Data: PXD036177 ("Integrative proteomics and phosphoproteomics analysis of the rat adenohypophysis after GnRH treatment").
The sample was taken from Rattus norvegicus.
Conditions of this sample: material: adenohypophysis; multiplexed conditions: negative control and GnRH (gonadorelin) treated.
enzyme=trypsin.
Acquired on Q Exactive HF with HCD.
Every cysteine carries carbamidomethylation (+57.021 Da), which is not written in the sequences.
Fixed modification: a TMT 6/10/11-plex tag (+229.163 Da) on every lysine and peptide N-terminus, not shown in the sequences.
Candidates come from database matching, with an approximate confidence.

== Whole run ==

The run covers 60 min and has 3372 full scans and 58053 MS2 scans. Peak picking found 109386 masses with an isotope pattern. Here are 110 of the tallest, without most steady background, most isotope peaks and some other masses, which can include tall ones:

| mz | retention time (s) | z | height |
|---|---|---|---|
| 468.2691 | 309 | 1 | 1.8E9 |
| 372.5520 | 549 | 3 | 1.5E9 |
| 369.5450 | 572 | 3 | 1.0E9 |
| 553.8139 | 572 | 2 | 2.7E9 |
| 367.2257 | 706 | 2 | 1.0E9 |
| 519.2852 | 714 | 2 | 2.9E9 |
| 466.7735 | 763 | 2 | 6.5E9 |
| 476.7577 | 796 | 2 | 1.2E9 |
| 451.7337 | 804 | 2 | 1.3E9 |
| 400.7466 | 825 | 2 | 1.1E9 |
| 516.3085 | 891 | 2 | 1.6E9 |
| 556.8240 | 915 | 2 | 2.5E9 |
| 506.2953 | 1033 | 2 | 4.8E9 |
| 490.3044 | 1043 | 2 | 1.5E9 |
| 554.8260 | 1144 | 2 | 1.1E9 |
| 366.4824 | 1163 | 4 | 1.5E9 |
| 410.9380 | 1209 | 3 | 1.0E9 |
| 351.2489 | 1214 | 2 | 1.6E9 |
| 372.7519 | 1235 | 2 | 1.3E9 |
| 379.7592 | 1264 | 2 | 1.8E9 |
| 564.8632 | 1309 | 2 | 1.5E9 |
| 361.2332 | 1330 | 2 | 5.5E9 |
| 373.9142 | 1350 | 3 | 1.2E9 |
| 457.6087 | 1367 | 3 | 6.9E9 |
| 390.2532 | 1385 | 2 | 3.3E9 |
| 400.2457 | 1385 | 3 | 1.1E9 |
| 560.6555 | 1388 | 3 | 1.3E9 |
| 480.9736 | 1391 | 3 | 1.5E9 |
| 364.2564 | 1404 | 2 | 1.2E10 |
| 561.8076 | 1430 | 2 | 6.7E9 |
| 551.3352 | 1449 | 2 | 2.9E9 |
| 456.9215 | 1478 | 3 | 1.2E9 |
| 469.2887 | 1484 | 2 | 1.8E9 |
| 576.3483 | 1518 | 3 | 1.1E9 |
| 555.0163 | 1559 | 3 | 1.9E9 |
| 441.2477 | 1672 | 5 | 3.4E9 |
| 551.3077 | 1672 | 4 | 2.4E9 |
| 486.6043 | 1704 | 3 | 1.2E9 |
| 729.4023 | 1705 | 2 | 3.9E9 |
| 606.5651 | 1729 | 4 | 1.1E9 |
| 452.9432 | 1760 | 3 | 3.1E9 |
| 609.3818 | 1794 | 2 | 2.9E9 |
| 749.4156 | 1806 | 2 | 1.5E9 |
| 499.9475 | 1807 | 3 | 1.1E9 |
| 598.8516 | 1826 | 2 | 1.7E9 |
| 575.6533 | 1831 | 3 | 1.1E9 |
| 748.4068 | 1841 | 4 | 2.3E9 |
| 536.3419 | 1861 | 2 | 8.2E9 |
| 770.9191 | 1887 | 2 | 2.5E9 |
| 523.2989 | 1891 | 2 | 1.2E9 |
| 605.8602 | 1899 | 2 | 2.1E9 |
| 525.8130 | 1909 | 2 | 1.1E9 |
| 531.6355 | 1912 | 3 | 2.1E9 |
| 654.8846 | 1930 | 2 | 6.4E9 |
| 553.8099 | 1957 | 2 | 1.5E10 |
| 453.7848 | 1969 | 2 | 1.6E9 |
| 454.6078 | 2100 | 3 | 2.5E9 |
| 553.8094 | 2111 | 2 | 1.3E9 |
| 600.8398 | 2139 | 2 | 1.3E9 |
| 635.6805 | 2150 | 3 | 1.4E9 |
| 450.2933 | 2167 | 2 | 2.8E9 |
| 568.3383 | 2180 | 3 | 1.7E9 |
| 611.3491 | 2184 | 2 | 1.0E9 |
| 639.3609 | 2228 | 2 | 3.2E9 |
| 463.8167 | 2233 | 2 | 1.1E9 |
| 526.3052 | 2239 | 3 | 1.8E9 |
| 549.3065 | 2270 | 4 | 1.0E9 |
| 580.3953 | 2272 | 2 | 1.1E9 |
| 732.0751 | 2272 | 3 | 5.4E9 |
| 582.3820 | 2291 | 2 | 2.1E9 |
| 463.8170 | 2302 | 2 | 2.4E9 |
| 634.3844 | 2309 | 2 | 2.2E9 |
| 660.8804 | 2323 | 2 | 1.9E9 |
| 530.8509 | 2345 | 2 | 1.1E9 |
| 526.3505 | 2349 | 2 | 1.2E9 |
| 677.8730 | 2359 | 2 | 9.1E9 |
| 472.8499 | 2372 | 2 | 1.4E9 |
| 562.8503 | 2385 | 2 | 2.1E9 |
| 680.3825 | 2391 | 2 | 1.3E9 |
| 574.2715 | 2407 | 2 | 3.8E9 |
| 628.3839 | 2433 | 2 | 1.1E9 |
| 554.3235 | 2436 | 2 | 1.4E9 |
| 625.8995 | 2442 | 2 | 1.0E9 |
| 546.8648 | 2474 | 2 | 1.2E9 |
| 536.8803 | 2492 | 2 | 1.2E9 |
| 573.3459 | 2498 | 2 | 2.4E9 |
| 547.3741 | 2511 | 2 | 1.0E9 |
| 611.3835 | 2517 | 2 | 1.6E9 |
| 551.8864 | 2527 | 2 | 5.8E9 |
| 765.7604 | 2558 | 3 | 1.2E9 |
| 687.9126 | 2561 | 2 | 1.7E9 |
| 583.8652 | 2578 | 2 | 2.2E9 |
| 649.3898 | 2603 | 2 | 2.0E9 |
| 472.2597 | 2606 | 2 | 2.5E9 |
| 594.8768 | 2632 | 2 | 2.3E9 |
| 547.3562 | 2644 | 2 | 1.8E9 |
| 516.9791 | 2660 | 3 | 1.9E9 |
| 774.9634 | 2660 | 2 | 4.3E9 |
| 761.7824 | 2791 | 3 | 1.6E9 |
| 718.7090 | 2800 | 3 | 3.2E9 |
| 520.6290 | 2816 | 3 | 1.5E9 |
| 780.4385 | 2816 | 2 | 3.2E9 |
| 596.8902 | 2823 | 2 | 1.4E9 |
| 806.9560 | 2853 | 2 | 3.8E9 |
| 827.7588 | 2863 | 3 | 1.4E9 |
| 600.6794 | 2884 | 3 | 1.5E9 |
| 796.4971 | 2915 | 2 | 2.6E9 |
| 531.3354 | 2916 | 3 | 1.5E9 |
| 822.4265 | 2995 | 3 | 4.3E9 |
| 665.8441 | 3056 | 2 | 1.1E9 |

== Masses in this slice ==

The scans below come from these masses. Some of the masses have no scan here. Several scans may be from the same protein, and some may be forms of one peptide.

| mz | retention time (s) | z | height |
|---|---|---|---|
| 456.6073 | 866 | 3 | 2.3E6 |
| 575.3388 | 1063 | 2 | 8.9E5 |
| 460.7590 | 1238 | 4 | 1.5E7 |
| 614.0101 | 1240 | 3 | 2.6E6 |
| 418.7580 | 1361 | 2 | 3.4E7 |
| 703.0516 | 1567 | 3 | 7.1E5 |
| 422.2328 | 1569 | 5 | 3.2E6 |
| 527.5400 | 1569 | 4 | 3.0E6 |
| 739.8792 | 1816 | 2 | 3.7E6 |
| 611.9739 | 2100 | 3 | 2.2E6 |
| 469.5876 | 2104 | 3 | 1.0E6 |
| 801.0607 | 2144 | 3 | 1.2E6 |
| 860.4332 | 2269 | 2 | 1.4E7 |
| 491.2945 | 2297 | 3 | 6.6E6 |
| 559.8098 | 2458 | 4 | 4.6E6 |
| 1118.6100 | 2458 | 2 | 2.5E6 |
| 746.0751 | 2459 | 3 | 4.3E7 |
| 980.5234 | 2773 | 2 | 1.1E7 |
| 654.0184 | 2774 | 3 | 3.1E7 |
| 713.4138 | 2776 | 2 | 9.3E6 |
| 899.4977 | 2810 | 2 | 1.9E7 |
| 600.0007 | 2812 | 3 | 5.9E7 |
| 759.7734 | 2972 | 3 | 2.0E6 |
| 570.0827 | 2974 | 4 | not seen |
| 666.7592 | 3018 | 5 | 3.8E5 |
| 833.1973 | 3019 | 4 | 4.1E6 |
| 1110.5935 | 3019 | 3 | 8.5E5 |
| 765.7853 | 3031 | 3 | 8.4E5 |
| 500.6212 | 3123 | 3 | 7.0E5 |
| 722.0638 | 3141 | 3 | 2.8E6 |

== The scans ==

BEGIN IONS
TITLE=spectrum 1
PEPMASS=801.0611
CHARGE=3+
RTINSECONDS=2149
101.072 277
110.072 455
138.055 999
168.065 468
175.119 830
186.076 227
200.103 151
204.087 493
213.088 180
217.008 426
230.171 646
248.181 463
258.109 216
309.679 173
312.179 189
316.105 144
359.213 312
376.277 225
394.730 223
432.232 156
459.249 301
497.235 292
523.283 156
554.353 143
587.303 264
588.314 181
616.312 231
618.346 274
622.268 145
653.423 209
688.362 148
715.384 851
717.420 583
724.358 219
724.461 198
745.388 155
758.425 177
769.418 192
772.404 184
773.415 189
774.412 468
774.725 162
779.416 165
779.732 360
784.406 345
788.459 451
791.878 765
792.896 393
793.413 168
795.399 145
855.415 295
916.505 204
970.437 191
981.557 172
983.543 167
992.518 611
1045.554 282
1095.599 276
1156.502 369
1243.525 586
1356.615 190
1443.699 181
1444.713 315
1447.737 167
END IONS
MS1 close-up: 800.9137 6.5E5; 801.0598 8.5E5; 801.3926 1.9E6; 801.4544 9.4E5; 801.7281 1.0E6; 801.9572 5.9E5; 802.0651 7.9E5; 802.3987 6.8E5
Explained peaks: {"175.119": "y_1", "312.179": "y_2", "459.249": "y_3", "587.303": "y_4", "724.358": "y_5", "855.415": "y_6", "970.437": "y_7", "1156.502": "y_9", "1243.525": "y_10", "622.268": "y_10^2", "1356.615": "y_11", "618.346": "b_3", "717.420": "b_4", "788.459": "b_5", "916.505": "b_6", "1045.554": "b_7", "554.353": "b_3-CH4SO", "653.423": "b_4-CH4SO", "724.461": "b_5-CH4SO", "981.557": "b_7-CH4SO", "779.732": "parent-CH4SO^3", "101.072": "Q immonium", "110.072": "H immonium", "230.171": "cleaved tag"}
Shortlist:
* M[Oxidation]LQVAQELSGEDMHQFHR [0.99]

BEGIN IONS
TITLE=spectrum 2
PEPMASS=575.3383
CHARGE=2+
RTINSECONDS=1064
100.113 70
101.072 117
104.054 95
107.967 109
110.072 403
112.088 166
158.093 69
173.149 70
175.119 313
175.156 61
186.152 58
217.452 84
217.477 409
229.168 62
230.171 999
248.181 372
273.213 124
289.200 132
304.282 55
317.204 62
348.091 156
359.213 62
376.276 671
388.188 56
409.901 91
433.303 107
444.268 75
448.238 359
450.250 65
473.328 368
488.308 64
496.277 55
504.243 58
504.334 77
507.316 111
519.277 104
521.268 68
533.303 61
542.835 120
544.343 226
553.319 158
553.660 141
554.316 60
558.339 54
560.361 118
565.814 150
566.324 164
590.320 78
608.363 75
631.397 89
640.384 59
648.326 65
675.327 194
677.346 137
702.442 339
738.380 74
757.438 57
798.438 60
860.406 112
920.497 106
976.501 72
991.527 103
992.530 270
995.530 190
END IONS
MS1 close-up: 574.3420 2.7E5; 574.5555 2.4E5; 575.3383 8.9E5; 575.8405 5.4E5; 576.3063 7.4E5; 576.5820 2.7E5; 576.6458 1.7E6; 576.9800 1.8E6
Explained peaks: {"376.276": "y_1", "473.328": "y_2", "560.361": "y_3", "631.397": "y_4", "702.442": "y_5", "317.204": "b_1", "448.238": "b_2", "519.277": "b_3", "590.320": "b_4", "677.346": "b_5", "566.324": "parent-H2O^2", "104.054": "M immonium", "230.171": "cleaved tag"}
Shortlist:
* SMAASPK [0.99]

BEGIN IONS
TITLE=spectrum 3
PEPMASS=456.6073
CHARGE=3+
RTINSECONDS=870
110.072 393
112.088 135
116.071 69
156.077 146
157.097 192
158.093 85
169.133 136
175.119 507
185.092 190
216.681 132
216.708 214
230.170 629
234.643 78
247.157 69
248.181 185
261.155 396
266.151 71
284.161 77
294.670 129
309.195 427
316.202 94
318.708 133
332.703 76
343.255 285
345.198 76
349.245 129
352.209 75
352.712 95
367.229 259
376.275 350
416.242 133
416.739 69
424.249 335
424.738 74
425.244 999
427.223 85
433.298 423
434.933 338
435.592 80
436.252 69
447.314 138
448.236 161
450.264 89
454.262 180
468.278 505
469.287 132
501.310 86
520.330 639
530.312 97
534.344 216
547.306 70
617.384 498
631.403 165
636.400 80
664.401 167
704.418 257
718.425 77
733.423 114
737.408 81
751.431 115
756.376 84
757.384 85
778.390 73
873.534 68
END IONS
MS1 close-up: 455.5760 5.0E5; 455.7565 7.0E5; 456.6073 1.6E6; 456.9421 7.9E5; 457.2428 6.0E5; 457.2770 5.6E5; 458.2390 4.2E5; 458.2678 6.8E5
Explained peaks: {"376.275": "y_1", "433.298": "y_2", "520.330": "y_3", "617.384": "y_4", "309.195": "y_4^2", "704.418": "y_5", "352.712": "y_5^2", "367.229": "b_1", "468.278": "b_2", "234.643": "b_2^2", "664.401": "b_4", "332.703": "b_4^2", "751.431": "b_5", "450.264": "b_2-H2O", "733.423": "b_5-H2O", "636.400": "a_4", "266.151": "internal PVS-H2O", "284.161": "internal PVS", "110.072": "H immonium", "230.170": "cleaved tag"}
Shortlist:
* HTPVSPSGK [0.99]

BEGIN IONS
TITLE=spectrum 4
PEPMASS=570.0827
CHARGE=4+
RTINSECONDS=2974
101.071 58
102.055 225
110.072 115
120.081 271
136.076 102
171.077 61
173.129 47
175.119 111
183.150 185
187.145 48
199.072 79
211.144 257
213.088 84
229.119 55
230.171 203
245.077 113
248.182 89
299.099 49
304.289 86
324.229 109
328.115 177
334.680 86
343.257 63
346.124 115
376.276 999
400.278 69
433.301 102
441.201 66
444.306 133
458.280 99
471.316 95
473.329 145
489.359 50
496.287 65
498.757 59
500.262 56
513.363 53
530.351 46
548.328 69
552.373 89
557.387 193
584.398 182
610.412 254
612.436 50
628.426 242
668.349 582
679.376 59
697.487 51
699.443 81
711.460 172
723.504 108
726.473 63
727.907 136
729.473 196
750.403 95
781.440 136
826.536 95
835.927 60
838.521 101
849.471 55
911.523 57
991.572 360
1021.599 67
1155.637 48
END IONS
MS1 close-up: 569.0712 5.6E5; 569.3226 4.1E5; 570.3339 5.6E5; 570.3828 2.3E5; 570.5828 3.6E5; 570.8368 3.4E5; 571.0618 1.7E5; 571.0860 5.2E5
Explained peaks: {"175.119": "y_1", "500.262": "y_4", "668.349": "y_6", "334.680": "y_6^2", "781.440": "y_7", "991.572": "y_9", "496.287": "y_9^2", "444.306": "b_2", "557.387": "b_3", "628.426": "b_4", "729.473": "b_5", "610.412": "b_4-H2O", "711.460": "b_5-H2O", "1155.637": "b_9-H2O", "324.229": "internal IPI", "328.115": "internal DET-H2O", "346.124": "internal DET", "102.055": "E immonium", "110.072": "H immonium", "230.171": "cleaved tag"}
Shortlist:
* TLLATVDETIPILPASTHR [0.99]

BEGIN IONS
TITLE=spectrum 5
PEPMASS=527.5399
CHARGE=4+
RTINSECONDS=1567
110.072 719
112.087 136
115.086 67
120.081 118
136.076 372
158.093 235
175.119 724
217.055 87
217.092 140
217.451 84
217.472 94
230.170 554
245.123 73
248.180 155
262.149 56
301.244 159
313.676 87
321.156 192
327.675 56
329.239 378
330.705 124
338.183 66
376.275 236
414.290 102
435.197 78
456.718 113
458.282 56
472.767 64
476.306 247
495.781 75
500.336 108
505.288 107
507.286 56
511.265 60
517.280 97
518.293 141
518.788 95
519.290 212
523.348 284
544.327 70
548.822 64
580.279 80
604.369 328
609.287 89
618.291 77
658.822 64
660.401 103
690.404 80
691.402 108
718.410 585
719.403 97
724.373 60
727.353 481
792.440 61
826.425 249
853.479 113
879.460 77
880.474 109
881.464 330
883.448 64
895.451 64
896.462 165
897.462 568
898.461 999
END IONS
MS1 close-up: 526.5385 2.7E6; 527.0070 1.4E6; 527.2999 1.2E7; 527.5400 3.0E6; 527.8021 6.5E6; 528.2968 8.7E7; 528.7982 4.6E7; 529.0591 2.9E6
Explained peaks: {"376.275": "y_1", "523.348": "y_2", "660.401": "y_3", "330.705": "y_3^2", "548.822": "y_7^2", "517.280": "b_3", "327.675": "b_4^2", "456.718": "b_6^2", "618.291": "b_9^2", "724.373": "b_11^2", "718.410": "y_10-H2O^2", "609.287": "b_9-H2O^2", "658.822": "b_10-H2O^2", "110.072": "H immonium", "120.081": "F immonium", "230.170": "cleaved tag"}
Shortlist:
* GETHEEVHSVLHFK [0.99]

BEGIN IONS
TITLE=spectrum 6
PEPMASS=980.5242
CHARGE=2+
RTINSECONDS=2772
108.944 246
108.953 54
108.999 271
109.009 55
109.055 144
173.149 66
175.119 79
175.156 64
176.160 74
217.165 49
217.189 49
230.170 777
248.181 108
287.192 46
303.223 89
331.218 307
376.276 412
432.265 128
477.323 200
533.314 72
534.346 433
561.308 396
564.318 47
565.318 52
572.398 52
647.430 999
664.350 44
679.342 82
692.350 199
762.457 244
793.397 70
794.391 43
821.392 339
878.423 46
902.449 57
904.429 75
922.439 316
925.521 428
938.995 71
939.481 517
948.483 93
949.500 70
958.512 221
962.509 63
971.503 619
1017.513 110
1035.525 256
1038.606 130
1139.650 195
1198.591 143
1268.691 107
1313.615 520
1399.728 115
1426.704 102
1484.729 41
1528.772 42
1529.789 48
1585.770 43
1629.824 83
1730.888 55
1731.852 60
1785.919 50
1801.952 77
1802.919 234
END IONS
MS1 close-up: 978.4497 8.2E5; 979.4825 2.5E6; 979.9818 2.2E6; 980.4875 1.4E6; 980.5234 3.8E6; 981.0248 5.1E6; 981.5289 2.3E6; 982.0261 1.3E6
Explained peaks: {"376.276": "y_1", "477.323": "y_2", "534.346": "y_3", "647.430": "y_4", "762.457": "y_5", "925.521": "y_6", "1038.606": "y_7", "1139.650": "y_8", "1268.691": "y_9", "1399.728": "y_10", "1528.772": "y_11", "1629.824": "y_12", "331.218": "b_1", "432.265": "b_2", "561.308": "b_3", "692.350": "b_4", "821.392": "b_5", "922.439": "b_6", "1035.525": "b_7", "1198.591": "b_8", "1313.615": "b_9", "1426.704": "b_10", "904.429": "b_6-H2O", "1017.513": "b_7-H2O", "303.223": "a_1", "533.314": "a_3", "664.350": "a_4", "793.397": "a_5", "230.170": "cleaved tag"}
Shortlist:
* TTEMETIYDLGTK [0.99]

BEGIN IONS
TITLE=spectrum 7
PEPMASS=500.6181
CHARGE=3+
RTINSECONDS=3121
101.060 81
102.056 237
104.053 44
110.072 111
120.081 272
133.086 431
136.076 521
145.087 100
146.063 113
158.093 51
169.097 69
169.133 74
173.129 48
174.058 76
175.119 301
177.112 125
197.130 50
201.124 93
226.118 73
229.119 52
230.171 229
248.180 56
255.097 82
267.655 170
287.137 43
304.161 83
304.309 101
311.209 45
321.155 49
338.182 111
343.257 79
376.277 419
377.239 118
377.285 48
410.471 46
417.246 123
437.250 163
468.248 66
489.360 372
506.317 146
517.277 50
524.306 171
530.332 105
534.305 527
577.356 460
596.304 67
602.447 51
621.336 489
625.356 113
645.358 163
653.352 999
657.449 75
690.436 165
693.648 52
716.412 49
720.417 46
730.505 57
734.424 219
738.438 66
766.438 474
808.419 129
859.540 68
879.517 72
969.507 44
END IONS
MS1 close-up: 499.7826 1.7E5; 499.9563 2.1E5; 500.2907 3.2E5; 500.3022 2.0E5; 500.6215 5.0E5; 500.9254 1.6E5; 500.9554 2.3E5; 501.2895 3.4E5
Explained peaks: {"175.119": "y_1", "338.182": "y_2", "437.250": "y_3", "534.305": "y_4", "267.655": "y_4^2", "621.336": "y_5", "734.424": "y_6", "377.239": "b_1", "524.306": "b_2", "653.352": "b_3", "766.438": "b_4", "879.517": "b_5", "158.093": "y_1-NH3", "321.155": "y_2-NH3", "517.277": "y_4-NH3", "716.412": "y_6-H2O", "625.356": "a_3", "738.438": "a_4", "169.133": "internal PV-CO", "173.129": "internal LS-CO", "197.130": "internal PV", "201.124": "internal LS", "102.056": "E immonium", "120.081": "F immonium", "136.076": "Y immonium", "230.171": "cleaved tag"}
Shortlist:
* FFEILSPVYR [0.90]

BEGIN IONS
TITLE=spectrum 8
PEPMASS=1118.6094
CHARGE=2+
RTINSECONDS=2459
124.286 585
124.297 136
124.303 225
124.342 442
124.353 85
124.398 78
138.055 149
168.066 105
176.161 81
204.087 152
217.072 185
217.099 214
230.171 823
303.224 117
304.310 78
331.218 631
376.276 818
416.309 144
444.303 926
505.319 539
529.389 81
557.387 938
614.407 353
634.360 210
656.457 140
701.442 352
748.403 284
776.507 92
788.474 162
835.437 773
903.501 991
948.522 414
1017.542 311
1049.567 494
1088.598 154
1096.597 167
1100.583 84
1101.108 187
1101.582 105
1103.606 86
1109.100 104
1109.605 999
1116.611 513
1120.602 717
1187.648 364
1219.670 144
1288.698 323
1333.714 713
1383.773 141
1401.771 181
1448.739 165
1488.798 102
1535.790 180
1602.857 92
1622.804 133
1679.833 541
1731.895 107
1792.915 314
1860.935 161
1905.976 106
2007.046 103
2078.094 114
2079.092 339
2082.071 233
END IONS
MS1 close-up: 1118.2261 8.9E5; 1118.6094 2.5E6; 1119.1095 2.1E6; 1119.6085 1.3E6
Explained peaks: {"376.276": "y_1", "505.319": "y_2", "634.360": "y_3", "748.403": "y_4", "835.437": "y_5", "948.522": "y_6", "1049.567": "y_7", "1120.602": "y_8", "1219.670": "y_9", "1333.714": "y_10", "1448.739": "y_11", "1535.790": "y_12", "1622.804": "y_13", "1679.833": "y_14", "1792.915": "y_15", "1905.976": "y_16", "331.218": "b_1", "444.303": "b_2", "557.387": "b_3", "614.407": "b_4", "701.442": "b_5", "788.474": "b_6", "903.501": "b_7", "1017.542": "b_8", "1116.611": "b_9", "1187.648": "b_10", "1288.698": "b_11", "1401.771": "b_12", "1488.798": "b_13", "1602.857": "b_14", "1731.895": "b_15", "1860.935": "b_16", "1383.773": "b_12-H2O", "303.224": "a_1", "416.309": "a_2", "529.389": "a_3", "1109.605": "parent-H2O^2", "230.171": "cleaved tag"}
Shortlist:
* TILGSSDNVATLSNEEK [0.99]

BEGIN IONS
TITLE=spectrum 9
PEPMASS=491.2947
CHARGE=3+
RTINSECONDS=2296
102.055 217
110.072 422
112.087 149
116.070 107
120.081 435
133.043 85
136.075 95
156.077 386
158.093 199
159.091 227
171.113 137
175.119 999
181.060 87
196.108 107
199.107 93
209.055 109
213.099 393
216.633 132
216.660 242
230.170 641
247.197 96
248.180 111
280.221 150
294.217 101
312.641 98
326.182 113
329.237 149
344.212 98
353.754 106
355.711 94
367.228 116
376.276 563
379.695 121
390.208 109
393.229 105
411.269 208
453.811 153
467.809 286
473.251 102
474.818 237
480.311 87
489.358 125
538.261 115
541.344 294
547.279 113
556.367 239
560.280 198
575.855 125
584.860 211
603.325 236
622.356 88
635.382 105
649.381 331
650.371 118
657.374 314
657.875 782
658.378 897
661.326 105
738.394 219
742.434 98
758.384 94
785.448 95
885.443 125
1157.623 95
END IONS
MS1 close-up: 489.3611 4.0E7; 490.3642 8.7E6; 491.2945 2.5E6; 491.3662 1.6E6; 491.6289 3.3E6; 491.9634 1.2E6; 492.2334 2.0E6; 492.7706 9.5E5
Explained peaks: {"175.119": "y_1", "538.261": "y_4", "885.443": "y_7", "294.217": "b_1^2", "411.269": "b_3^2", "467.809": "b_4^2", "541.344": "b_5^2", "584.860": "b_6^2", "649.381": "b_7^2", "158.093": "y_1-NH3", "575.855": "b_6-H2O^2", "102.055": "E immonium", "112.087": "R-NH3 immonium", "120.081": "F immonium", "230.170": "cleaved tag"}
Shortlist:
* KFSLFSER [0.99]

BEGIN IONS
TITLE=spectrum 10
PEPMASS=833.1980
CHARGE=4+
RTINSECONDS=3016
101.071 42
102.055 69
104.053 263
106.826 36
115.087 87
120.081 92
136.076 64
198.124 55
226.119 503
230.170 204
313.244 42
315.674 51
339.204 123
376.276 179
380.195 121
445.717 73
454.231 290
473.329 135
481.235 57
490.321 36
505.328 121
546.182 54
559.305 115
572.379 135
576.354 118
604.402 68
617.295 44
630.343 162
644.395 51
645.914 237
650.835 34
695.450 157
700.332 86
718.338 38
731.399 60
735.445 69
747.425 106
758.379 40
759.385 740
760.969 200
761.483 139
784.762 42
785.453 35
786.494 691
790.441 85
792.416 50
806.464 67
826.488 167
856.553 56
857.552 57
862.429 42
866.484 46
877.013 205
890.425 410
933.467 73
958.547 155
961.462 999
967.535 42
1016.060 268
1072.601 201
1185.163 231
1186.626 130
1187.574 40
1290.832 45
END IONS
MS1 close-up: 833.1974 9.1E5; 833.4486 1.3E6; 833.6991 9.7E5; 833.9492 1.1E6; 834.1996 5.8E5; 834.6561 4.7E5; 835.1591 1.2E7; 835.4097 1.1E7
Explained peaks: {"376.276": "y_1", "576.354": "y_3", "786.494": "y_5", "572.379": "y_6^2", "1290.832": "y_7", "645.914": "y_7^2", "695.450": "y_8^2", "760.969": "y_9^2", "826.488": "y_10^2", "877.013": "y_11^2", "958.547": "y_12^2", "1016.060": "y_13^2", "1072.601": "y_14^2", "1185.163": "y_16^2", "790.441": "y_16^3", "559.305": "b_4", "630.343": "b_5", "759.385": "b_6", "890.425": "b_7", "961.462": "b_8", "862.429": "a_7", "933.467": "a_8", "198.124": "internal PQ-CO", "226.119": "internal PQ", "339.204": "internal PQI", "454.231": "internal PQID", "604.402": "internal VFK", "617.295": "internal PQIDY", "718.338": "internal PQIDYT", "735.445": "internal MVFK", "101.071": "Q immonium", "102.055": "E immonium", "104.053": "M immonium", "120.081": "F immonium", "136.076": "Y immonium", "230.170": "cleaved tag"}
Shortlist:
* GGTNAEMAPQIDYTMMVFKPIAEK [0.99]

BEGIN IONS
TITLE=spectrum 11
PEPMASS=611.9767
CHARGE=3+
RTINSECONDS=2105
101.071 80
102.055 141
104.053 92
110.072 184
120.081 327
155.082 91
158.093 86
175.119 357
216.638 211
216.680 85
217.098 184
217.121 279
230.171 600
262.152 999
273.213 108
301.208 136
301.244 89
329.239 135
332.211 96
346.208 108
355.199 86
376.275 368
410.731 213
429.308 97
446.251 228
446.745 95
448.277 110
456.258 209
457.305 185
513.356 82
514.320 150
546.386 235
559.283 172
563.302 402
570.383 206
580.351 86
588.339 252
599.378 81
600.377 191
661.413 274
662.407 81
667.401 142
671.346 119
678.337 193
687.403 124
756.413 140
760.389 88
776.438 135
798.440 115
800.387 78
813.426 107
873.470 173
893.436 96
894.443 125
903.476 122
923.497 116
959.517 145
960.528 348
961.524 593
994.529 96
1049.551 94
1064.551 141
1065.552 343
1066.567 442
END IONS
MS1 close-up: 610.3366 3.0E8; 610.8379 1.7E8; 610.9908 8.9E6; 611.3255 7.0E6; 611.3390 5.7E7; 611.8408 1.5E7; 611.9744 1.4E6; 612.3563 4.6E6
Explained peaks: {"175.119": "y_1", "262.152": "y_2", "456.258": "y_4", "671.346": "y_6", "800.387": "y_7", "457.305": "b_3", "588.339": "b_4", "687.403": "b_5", "903.476": "b_7", "158.093": "y_1-NH3", "429.308": "a_3", "101.071": "Q immonium", "102.055": "E immonium", "104.053": "M immonium", "230.171": "cleaved tag"}
Shortlist:
* GGLMVSEMESQPPSR [0.99]

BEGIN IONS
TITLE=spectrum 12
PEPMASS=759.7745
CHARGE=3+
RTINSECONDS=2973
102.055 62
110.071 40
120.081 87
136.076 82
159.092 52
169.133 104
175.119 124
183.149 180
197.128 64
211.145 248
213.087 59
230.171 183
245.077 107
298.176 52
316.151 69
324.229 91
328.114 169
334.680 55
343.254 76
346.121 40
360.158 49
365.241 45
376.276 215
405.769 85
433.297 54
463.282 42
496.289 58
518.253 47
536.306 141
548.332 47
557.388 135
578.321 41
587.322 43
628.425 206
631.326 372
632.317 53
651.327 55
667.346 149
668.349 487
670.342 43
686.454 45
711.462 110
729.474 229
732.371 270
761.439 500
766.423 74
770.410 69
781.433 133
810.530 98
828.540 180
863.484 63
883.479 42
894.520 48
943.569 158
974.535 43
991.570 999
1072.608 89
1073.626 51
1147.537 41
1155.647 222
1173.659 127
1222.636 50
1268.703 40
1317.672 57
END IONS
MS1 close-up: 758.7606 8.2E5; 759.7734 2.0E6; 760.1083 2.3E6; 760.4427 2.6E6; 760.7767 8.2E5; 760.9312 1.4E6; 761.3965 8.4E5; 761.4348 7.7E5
The same neutral mass as scan 4, at another charge and at about the same time. The peaks in common include scan 4's b_4, b_5, y_1, y_6, y_6^2, y_7, y_9 and y_9^2.
Explained peaks: {"175.119": "y_1", "668.349": "y_6", "334.680": "y_6^2", "781.433": "y_7", "894.520": "y_8", "991.570": "y_9", "496.289": "y_9^2", "557.388": "b_3", "628.425": "b_4", "729.474": "b_5", "828.540": "b_6", "943.569": "b_7", "1072.608": "b_8", "1173.659": "b_9", "651.327": "y_6-NH3", "974.535": "y_9-NH3", "711.462": "b_5-H2O", "810.530": "b_6-H2O", "1155.647": "b_9-H2O", "183.149": "internal IP-CO", "211.145": "internal IP", "245.077": "internal DE", "316.151": "internal TVD", "324.229": "internal IPI", "102.055": "E immonium", "110.071": "H immonium", "230.171": "cleaved tag"}
Shortlist:
* TLLATVDETIPILPASTHR [0.99]

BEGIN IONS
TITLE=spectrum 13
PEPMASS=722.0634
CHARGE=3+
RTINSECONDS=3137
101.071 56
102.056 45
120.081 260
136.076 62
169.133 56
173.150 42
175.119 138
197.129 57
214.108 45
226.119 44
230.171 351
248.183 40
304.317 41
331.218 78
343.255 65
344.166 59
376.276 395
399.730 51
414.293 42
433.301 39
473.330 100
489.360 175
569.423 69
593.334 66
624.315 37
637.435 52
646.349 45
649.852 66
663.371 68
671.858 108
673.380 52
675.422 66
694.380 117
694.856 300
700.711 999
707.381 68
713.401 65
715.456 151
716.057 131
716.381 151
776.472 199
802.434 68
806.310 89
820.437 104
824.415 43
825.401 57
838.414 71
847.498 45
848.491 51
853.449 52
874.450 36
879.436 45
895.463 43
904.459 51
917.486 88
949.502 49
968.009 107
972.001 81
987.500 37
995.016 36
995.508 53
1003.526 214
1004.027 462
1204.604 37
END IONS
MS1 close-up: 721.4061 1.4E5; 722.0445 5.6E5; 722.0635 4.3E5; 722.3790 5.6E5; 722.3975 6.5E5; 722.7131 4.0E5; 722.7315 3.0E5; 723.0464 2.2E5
Explained peaks: {"376.276": "y_1", "489.360": "y_2", "675.422": "y_4", "776.472": "y_5", "1204.604": "y_9", "694.856": "y_11^2", "853.449": "y_14^2", "917.486": "y_15^2", "331.218": "b_1", "663.371": "b_4", "847.498": "b_6", "895.463": "y_6-H2O", "646.349": "b_4-NH3", "716.057": "parent-H2O^3", "716.381": "parent-NH3^3", "101.071": "Q immonium", "102.056": "E immonium", "120.081": "F immonium", "230.171": "cleaved tag"}
Shortlist:
* TQGFLALFSGDTGEIK and a sodium ion in place of a proton (+21.982 Da), position not fixed by the fragments [0.90]

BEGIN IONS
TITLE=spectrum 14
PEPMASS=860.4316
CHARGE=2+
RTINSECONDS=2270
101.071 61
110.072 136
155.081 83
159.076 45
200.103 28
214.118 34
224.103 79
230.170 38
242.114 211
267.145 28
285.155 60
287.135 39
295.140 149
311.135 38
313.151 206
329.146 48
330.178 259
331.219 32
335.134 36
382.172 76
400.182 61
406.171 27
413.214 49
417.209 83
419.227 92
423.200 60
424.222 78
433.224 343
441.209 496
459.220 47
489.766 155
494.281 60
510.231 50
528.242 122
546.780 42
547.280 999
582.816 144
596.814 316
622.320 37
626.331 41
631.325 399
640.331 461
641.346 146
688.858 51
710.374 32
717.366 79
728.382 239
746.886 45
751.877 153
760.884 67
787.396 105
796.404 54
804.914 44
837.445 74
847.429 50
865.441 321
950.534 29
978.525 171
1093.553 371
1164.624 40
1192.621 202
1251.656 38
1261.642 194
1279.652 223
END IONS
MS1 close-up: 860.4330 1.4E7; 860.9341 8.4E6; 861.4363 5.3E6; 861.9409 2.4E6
Explained peaks: none made
Shortlist: no confident match

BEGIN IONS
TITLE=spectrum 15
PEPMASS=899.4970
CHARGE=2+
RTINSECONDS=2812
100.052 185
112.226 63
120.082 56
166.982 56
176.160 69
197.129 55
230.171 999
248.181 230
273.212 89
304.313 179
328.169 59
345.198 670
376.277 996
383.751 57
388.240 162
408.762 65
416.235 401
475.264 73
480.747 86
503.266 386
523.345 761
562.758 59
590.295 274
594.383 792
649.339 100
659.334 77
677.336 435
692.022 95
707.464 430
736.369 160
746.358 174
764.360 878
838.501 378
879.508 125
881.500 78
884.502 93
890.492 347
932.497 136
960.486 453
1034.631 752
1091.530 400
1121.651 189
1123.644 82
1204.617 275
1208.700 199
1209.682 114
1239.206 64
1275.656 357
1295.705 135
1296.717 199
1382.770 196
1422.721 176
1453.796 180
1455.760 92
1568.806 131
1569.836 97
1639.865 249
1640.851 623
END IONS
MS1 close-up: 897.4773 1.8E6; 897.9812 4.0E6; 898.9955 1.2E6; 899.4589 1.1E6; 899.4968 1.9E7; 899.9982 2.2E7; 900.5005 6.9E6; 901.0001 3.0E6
Explained peaks: {"376.277": "y_1", "523.345": "y_2", "594.383": "y_3", "707.464": "y_4", "838.501": "y_5", "1034.631": "y_7", "1121.651": "y_8", "1208.700": "y_9", "1295.705": "y_10", "1382.770": "y_11", "1453.796": "y_12", "345.198": "b_1", "416.235": "b_2", "503.266": "b_3", "590.295": "b_4", "677.336": "b_5", "764.360": "b_6", "960.486": "b_8", "1091.530": "b_9", "1204.617": "b_10", "1275.656": "b_11", "1422.721": "b_12", "746.358": "b_6-H2O", "388.240": "a_2", "475.264": "a_3", "649.339": "a_5", "736.369": "a_6", "932.497": "a_8", "890.492": "parent-H2O^2", "197.129": "internal PV", "328.169": "internal PVM", "120.082": "F immonium", "230.171": "cleaved tag", "1296.717": "y_10+i"}
Shortlist:
* DASSSSPVMLAFK [0.99]

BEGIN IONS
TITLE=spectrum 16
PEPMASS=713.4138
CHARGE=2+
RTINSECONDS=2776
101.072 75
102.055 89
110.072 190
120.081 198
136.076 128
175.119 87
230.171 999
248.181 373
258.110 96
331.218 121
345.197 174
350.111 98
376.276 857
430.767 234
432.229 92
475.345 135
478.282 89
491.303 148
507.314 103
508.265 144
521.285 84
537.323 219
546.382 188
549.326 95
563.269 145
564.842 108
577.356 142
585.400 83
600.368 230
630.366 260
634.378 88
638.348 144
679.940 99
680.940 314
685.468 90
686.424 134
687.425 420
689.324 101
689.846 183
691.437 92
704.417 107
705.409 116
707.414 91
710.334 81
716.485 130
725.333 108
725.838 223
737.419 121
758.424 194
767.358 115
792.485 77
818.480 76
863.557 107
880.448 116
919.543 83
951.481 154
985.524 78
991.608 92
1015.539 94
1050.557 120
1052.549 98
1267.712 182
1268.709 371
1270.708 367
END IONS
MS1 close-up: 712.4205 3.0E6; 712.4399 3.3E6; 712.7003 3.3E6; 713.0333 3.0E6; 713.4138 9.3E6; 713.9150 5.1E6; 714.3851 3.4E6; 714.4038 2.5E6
Explained peaks: {"376.276": "y_1", "475.345": "y_2", "546.382": "y_3", "716.485": "y_5", "863.557": "y_6", "345.197": "b_1", "432.229": "b_2", "563.269": "b_3", "710.334": "b_4", "767.358": "b_5", "880.448": "b_6", "951.481": "b_7", "1050.557": "b_8", "704.417": "parent-H2O^2", "120.081": "F immonium", "230.171": "cleaved tag"}
Shortlist:
* DSMFGIAVK [0.99]

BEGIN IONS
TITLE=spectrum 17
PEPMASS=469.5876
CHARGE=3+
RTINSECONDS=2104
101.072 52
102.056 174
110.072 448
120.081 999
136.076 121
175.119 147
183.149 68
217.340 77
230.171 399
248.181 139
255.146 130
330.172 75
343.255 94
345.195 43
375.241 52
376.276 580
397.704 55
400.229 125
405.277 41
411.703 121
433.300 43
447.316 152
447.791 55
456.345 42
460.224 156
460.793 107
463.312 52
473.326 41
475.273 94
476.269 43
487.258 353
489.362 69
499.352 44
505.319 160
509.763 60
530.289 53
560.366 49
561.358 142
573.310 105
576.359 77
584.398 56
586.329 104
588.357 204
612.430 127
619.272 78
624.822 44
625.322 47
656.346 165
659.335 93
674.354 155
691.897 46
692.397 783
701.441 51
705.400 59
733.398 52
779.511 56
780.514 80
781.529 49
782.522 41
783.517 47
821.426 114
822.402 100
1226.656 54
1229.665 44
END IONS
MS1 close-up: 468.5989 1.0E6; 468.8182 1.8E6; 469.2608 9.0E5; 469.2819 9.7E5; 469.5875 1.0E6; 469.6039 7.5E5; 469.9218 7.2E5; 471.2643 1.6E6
Explained peaks: {"175.119": "y_1", "400.229": "y_4", "487.258": "y_5", "586.329": "y_6", "733.398": "y_7", "345.195": "b_1", "460.224": "b_2", "573.310": "b_3", "674.354": "b_4", "821.426": "b_5", "255.146": "y_2-NH3", "656.346": "b_4-H2O", "120.081": "F immonium", "230.171": "cleaved tag"}
Shortlist:
* DDITFVSGAPR [0.99]
Looks chimeric with: ASSLIEEAK, charge 3, m/z 469.28; its peaks: y_1 376.276, b_3 475.273, y_3 576.359, b_4 588.357, b_5 701.441, y_4 705.400

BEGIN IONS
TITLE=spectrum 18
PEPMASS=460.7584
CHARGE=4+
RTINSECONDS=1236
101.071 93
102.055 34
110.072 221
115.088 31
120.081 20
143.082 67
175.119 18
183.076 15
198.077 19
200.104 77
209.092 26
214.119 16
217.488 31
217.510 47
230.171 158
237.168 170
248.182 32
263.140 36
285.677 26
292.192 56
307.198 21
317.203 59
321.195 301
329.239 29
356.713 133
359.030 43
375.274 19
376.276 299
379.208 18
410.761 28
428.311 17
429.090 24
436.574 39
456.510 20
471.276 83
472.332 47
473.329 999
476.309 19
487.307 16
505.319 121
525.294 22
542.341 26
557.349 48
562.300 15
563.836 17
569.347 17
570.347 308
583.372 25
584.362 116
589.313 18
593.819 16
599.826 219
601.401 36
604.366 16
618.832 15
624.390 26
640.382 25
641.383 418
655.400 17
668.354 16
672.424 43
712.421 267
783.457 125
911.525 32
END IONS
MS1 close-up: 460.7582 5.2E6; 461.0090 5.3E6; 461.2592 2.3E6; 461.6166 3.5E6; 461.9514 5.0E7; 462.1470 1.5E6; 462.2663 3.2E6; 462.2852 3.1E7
Explained peaks: {"376.276": "y_1", "505.319": "y_2", "379.208": "y_4^2", "618.832": "y_8^2", "329.239": "b_1", "476.309": "b_2", "604.366": "b_3", "599.826": "b_8^2", "668.354": "b_9^2", "487.307": "y_2-H2O", "101.071": "Q immonium", "102.055": "E immonium", "110.072": "H immonium", "120.081": "F immonium", "230.171": "cleaved tag"}
Shortlist:
* VFQPRPEDHEK [0.99]

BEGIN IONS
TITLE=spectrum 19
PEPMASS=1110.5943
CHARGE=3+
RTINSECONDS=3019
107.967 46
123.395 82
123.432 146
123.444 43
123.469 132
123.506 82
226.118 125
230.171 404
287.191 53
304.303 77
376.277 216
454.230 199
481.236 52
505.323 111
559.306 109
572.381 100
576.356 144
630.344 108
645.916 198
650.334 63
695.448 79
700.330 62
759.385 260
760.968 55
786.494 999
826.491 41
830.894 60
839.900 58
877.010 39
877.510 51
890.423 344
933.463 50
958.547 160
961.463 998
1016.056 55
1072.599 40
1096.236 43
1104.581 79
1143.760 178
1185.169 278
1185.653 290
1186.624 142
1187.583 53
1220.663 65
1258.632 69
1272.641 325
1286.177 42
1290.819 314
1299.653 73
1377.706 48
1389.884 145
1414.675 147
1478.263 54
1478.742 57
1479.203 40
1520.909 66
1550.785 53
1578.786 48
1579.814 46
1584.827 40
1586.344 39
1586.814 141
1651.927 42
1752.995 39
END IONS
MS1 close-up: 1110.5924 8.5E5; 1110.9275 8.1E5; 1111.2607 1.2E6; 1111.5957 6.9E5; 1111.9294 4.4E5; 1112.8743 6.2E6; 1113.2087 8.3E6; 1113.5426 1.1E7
The same neutral mass as scan 10, at another charge and at about the same time. Recurring here: scan 10's y_8^2, y_9^2, y_10^2, y_11^2, y_12^2, y_13^2, y_14^2 and y_16^2.
Explained peaks: {"376.277": "y_1", "505.323": "y_2", "576.356": "y_3", "786.494": "y_5", "1143.760": "y_6", "572.381": "y_6^2", "1290.819": "y_7", "645.916": "y_7^2", "1389.884": "y_8", "695.448": "y_8^2", "1520.909": "y_9", "760.968": "y_9^2", "826.491": "y_10^2", "1752.995": "y_11", "877.010": "y_11^2", "958.547": "y_12^2", "1016.056": "y_13^2", "1072.599": "y_14^2", "1185.169": "y_16^2", "1220.663": "y_17^2", "1286.177": "y_18^2", "287.191": "b_1", "559.306": "b_4", "630.344": "b_5", "759.385": "b_6", "890.423": "b_7", "961.463": "b_8", "1299.653": "b_11", "1414.675": "b_12", "1272.641": "b_19^2", "1377.706": "b_21^2", "933.463": "a_8", "1104.581": "parent-H2O^3", "226.118": "internal PQ", "454.230": "internal PQID", "230.171": "cleaved tag", "877.510": "y_11^2+i"}
Shortlist:
* GGTNAEMAPQIDYTMMVFKPIAEK [0.99]

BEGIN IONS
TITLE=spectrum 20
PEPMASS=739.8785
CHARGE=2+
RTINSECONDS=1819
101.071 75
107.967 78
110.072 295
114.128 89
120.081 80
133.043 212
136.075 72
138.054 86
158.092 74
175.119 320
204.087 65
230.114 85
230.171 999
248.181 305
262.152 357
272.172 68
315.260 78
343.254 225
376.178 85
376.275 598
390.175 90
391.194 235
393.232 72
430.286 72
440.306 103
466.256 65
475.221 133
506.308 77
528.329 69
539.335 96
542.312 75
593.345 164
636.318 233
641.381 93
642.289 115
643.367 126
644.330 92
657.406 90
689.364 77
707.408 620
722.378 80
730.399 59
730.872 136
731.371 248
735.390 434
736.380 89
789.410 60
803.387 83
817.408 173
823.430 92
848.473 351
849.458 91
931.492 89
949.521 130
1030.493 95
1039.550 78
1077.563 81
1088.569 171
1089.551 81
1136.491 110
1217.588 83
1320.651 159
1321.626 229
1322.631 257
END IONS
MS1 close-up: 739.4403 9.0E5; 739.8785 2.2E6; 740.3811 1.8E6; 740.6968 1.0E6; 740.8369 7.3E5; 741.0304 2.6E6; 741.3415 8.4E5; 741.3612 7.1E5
Explained peaks: {"175.119": "y_1", "262.152": "y_2", "391.194": "y_3", "1136.491": "y_10", "343.254": "b_1", "430.286": "b_2", "657.406": "b_4", "1088.569": "b_8", "1217.588": "b_9", "158.092": "y_1-NH3", "315.260": "a_1", "730.872": "parent-H2O^2", "731.371": "parent-NH3^2", "101.071": "Q immonium", "230.171": "cleaved tag"}
Shortlist:
* LSLNQGMDESR [0.99]

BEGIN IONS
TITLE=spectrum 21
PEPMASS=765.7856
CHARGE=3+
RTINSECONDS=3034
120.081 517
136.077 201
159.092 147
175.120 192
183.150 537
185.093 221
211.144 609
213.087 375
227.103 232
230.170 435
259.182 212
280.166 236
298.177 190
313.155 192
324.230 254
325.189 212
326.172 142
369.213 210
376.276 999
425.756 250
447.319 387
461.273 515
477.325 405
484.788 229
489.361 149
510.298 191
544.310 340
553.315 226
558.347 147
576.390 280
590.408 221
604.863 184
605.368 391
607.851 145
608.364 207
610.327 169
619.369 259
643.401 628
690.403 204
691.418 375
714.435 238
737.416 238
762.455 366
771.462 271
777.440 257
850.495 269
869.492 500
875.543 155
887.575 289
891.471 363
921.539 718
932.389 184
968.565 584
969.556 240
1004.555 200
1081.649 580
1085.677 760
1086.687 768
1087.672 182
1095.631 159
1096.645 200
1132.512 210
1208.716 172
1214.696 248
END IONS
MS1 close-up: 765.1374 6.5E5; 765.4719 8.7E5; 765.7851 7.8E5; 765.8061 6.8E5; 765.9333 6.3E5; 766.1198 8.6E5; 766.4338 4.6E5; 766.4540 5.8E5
Explained peaks: {"376.276": "y_1", "447.319": "y_2", "690.403": "y_4", "777.440": "y_5", "891.471": "y_6", "1004.555": "y_7", "1214.696": "y_9", "607.851": "y_9^2", "643.401": "b_4", "869.492": "b_6", "968.565": "b_7", "1081.649": "b_8", "558.347": "y_3-H2O", "280.166": "y_3-NH3^2", "298.177": "internal SLP", "324.230": "internal LPI", "326.172": "internal PEV", "230.170": "cleaved tag"}
Shortlist:
* VNSLPEVLPILNSNEAK [0.99]

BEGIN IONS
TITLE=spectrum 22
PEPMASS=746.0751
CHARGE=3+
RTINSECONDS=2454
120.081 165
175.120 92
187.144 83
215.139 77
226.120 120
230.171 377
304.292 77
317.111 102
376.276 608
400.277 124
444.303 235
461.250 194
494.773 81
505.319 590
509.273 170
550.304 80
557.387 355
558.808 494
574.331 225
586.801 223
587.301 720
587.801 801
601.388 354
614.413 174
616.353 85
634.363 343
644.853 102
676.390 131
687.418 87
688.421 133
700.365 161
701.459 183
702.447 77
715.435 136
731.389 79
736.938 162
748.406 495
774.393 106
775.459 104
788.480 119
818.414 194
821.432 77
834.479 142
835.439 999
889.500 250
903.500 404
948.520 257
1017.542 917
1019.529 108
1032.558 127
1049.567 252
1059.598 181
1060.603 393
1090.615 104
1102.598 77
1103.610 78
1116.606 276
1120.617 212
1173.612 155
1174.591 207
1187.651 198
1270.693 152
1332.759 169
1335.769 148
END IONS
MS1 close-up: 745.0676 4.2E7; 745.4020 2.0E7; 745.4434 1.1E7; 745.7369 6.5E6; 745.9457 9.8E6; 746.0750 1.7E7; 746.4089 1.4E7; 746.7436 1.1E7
The same neutral mass as scan 8, at another charge and at about the same time. Shared peaks include that scan's y_1, y_2, y_3, y_4, y_5, y_6, y_7 and y_8.
Explained peaks: {"376.276": "y_1", "505.319": "y_2", "634.363": "y_3", "748.406": "y_4", "835.439": "y_5", "948.520": "y_6", "1049.567": "y_7", "1120.617": "y_8", "444.303": "b_2", "557.387": "b_3", "614.413": "b_4", "788.480": "b_6", "903.500": "b_7", "1017.542": "b_8", "1116.606": "b_9", "1187.651": "b_10", "616.353": "y_3-H2O", "818.414": "y_5-NH3", "1102.598": "y_8-H2O", "1270.693": "b_11-H2O", "187.144": "internal TL-CO", "215.139": "internal TL", "317.111": "internal SDN", "230.171": "cleaved tag", "1103.610": "y_8-H2O+i"}
Shortlist:
* TILGSSDNVATLSNEEK [0.99]
Looks chimeric with: GLFEVNPQK, charge 2, m/z 745.44; its peaks: b_2 400.277, y_3 601.388, b_4 676.390, y_4 715.435, b_5 775.459, b_6 889.500, y_7 1090.615

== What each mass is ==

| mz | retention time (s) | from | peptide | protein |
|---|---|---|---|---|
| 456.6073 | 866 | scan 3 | HTPVSPSGK | Ank2 |
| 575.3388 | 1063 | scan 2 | SMAASPK | Ubn2 |
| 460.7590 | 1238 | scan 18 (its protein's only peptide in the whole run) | VFQPRPEDHEK | Mrpl30 (rests on one peptide) |
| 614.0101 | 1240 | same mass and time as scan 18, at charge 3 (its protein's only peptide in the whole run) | VFQPRPEDHEK | Mrpl30 (rests on one peptide) |
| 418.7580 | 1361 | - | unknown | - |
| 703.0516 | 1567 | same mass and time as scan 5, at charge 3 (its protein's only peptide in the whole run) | GETHEEVHSVLHFK | Serpind1 (rests on one peptide) |
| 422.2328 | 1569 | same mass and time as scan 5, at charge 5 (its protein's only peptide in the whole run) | GETHEEVHSVLHFK | Serpind1 (rests on one peptide) |
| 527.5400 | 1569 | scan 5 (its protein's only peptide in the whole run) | GETHEEVHSVLHFK | Serpind1 (rests on one peptide) |
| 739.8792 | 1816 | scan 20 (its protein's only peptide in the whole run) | LSLNQGMDESR | Stbd1 (rests on one peptide) |
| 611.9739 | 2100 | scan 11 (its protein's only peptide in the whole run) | GGLMVSEMESQPPSR | Prpf40a (rests on one peptide) |
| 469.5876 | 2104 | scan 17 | DDITFVSGAPR | Itga6 |
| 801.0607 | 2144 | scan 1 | M[Oxidation]LQVAQELSGEDMHQFHR | Tsnax |
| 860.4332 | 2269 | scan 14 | unknown | - |
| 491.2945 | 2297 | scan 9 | KFSLFSER | Itga6 |
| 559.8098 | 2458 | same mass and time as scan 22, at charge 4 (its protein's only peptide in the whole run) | TILGSSDNVATLSNEEK | Fam169a (rests on one peptide) |
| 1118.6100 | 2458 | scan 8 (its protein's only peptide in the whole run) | TILGSSDNVATLSNEEK | Fam169a (rests on one peptide) |
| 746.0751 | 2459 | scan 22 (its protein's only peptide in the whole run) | TILGSSDNVATLSNEEK | Fam169a (rests on one peptide) |
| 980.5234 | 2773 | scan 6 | TTEMETIYDLGTK | Ruvbl2 |
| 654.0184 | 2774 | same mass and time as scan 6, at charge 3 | TTEMETIYDLGTK | Ruvbl2 |
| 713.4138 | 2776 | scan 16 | DSMFGIAVK | Itga6 |
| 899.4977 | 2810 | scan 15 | DASSSSPVMLAFK | Tsnax |
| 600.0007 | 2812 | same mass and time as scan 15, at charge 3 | DASSSSPVMLAFK | Tsnax |
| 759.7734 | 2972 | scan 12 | TLLATVDETIPILPASTHR | Ptk2 |
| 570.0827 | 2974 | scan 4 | TLLATVDETIPILPASTHR | Ptk2 |
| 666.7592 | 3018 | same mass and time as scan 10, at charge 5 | GGTNAEMAPQIDYTMMVFKPIAEK | Rtca |
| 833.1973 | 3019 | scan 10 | GGTNAEMAPQIDYTMMVFKPIAEK | Rtca |
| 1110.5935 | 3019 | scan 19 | GGTNAEMAPQIDYTMMVFKPIAEK | Rtca |
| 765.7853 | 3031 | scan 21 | VNSLPEVLPILNSNEAK | Itga6 |
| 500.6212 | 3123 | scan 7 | FFEILSPVYR | Ptk2 |
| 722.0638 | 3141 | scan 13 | TQGFLALFSGDTGEIK + a sodium ion in place of a proton (+21.982 Da) (site open) | Ruvbl2 |

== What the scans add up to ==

- Scans 1 and 15: 2 peptides of Translin-associated protein X (Tsnax, Q9JHB5). These scans cover residues 28-40 and 101-118 of its 290 residues.
- Scans 4, 7 and 12: 2 peptides of Focal adhesion kinase 1 (Ptk2, O35346). These scans cover residues 243-252 and 966-984 of its 1055 residues.
- Scans 6 and 13: 2 peptides of RuvB-like helicase (Ruvbl2, Q4QQS4). These scans cover residues 165-177 and 254-269 of its 463 residues.
- Scans 9, 16, 17 and 21: 4 peptides of Integrin subunit alpha 6 (Itga6, A0ABK0LL92). These scans cover residues 311-321, 413-421, 636-652 and 953-960 of its 1129 residues.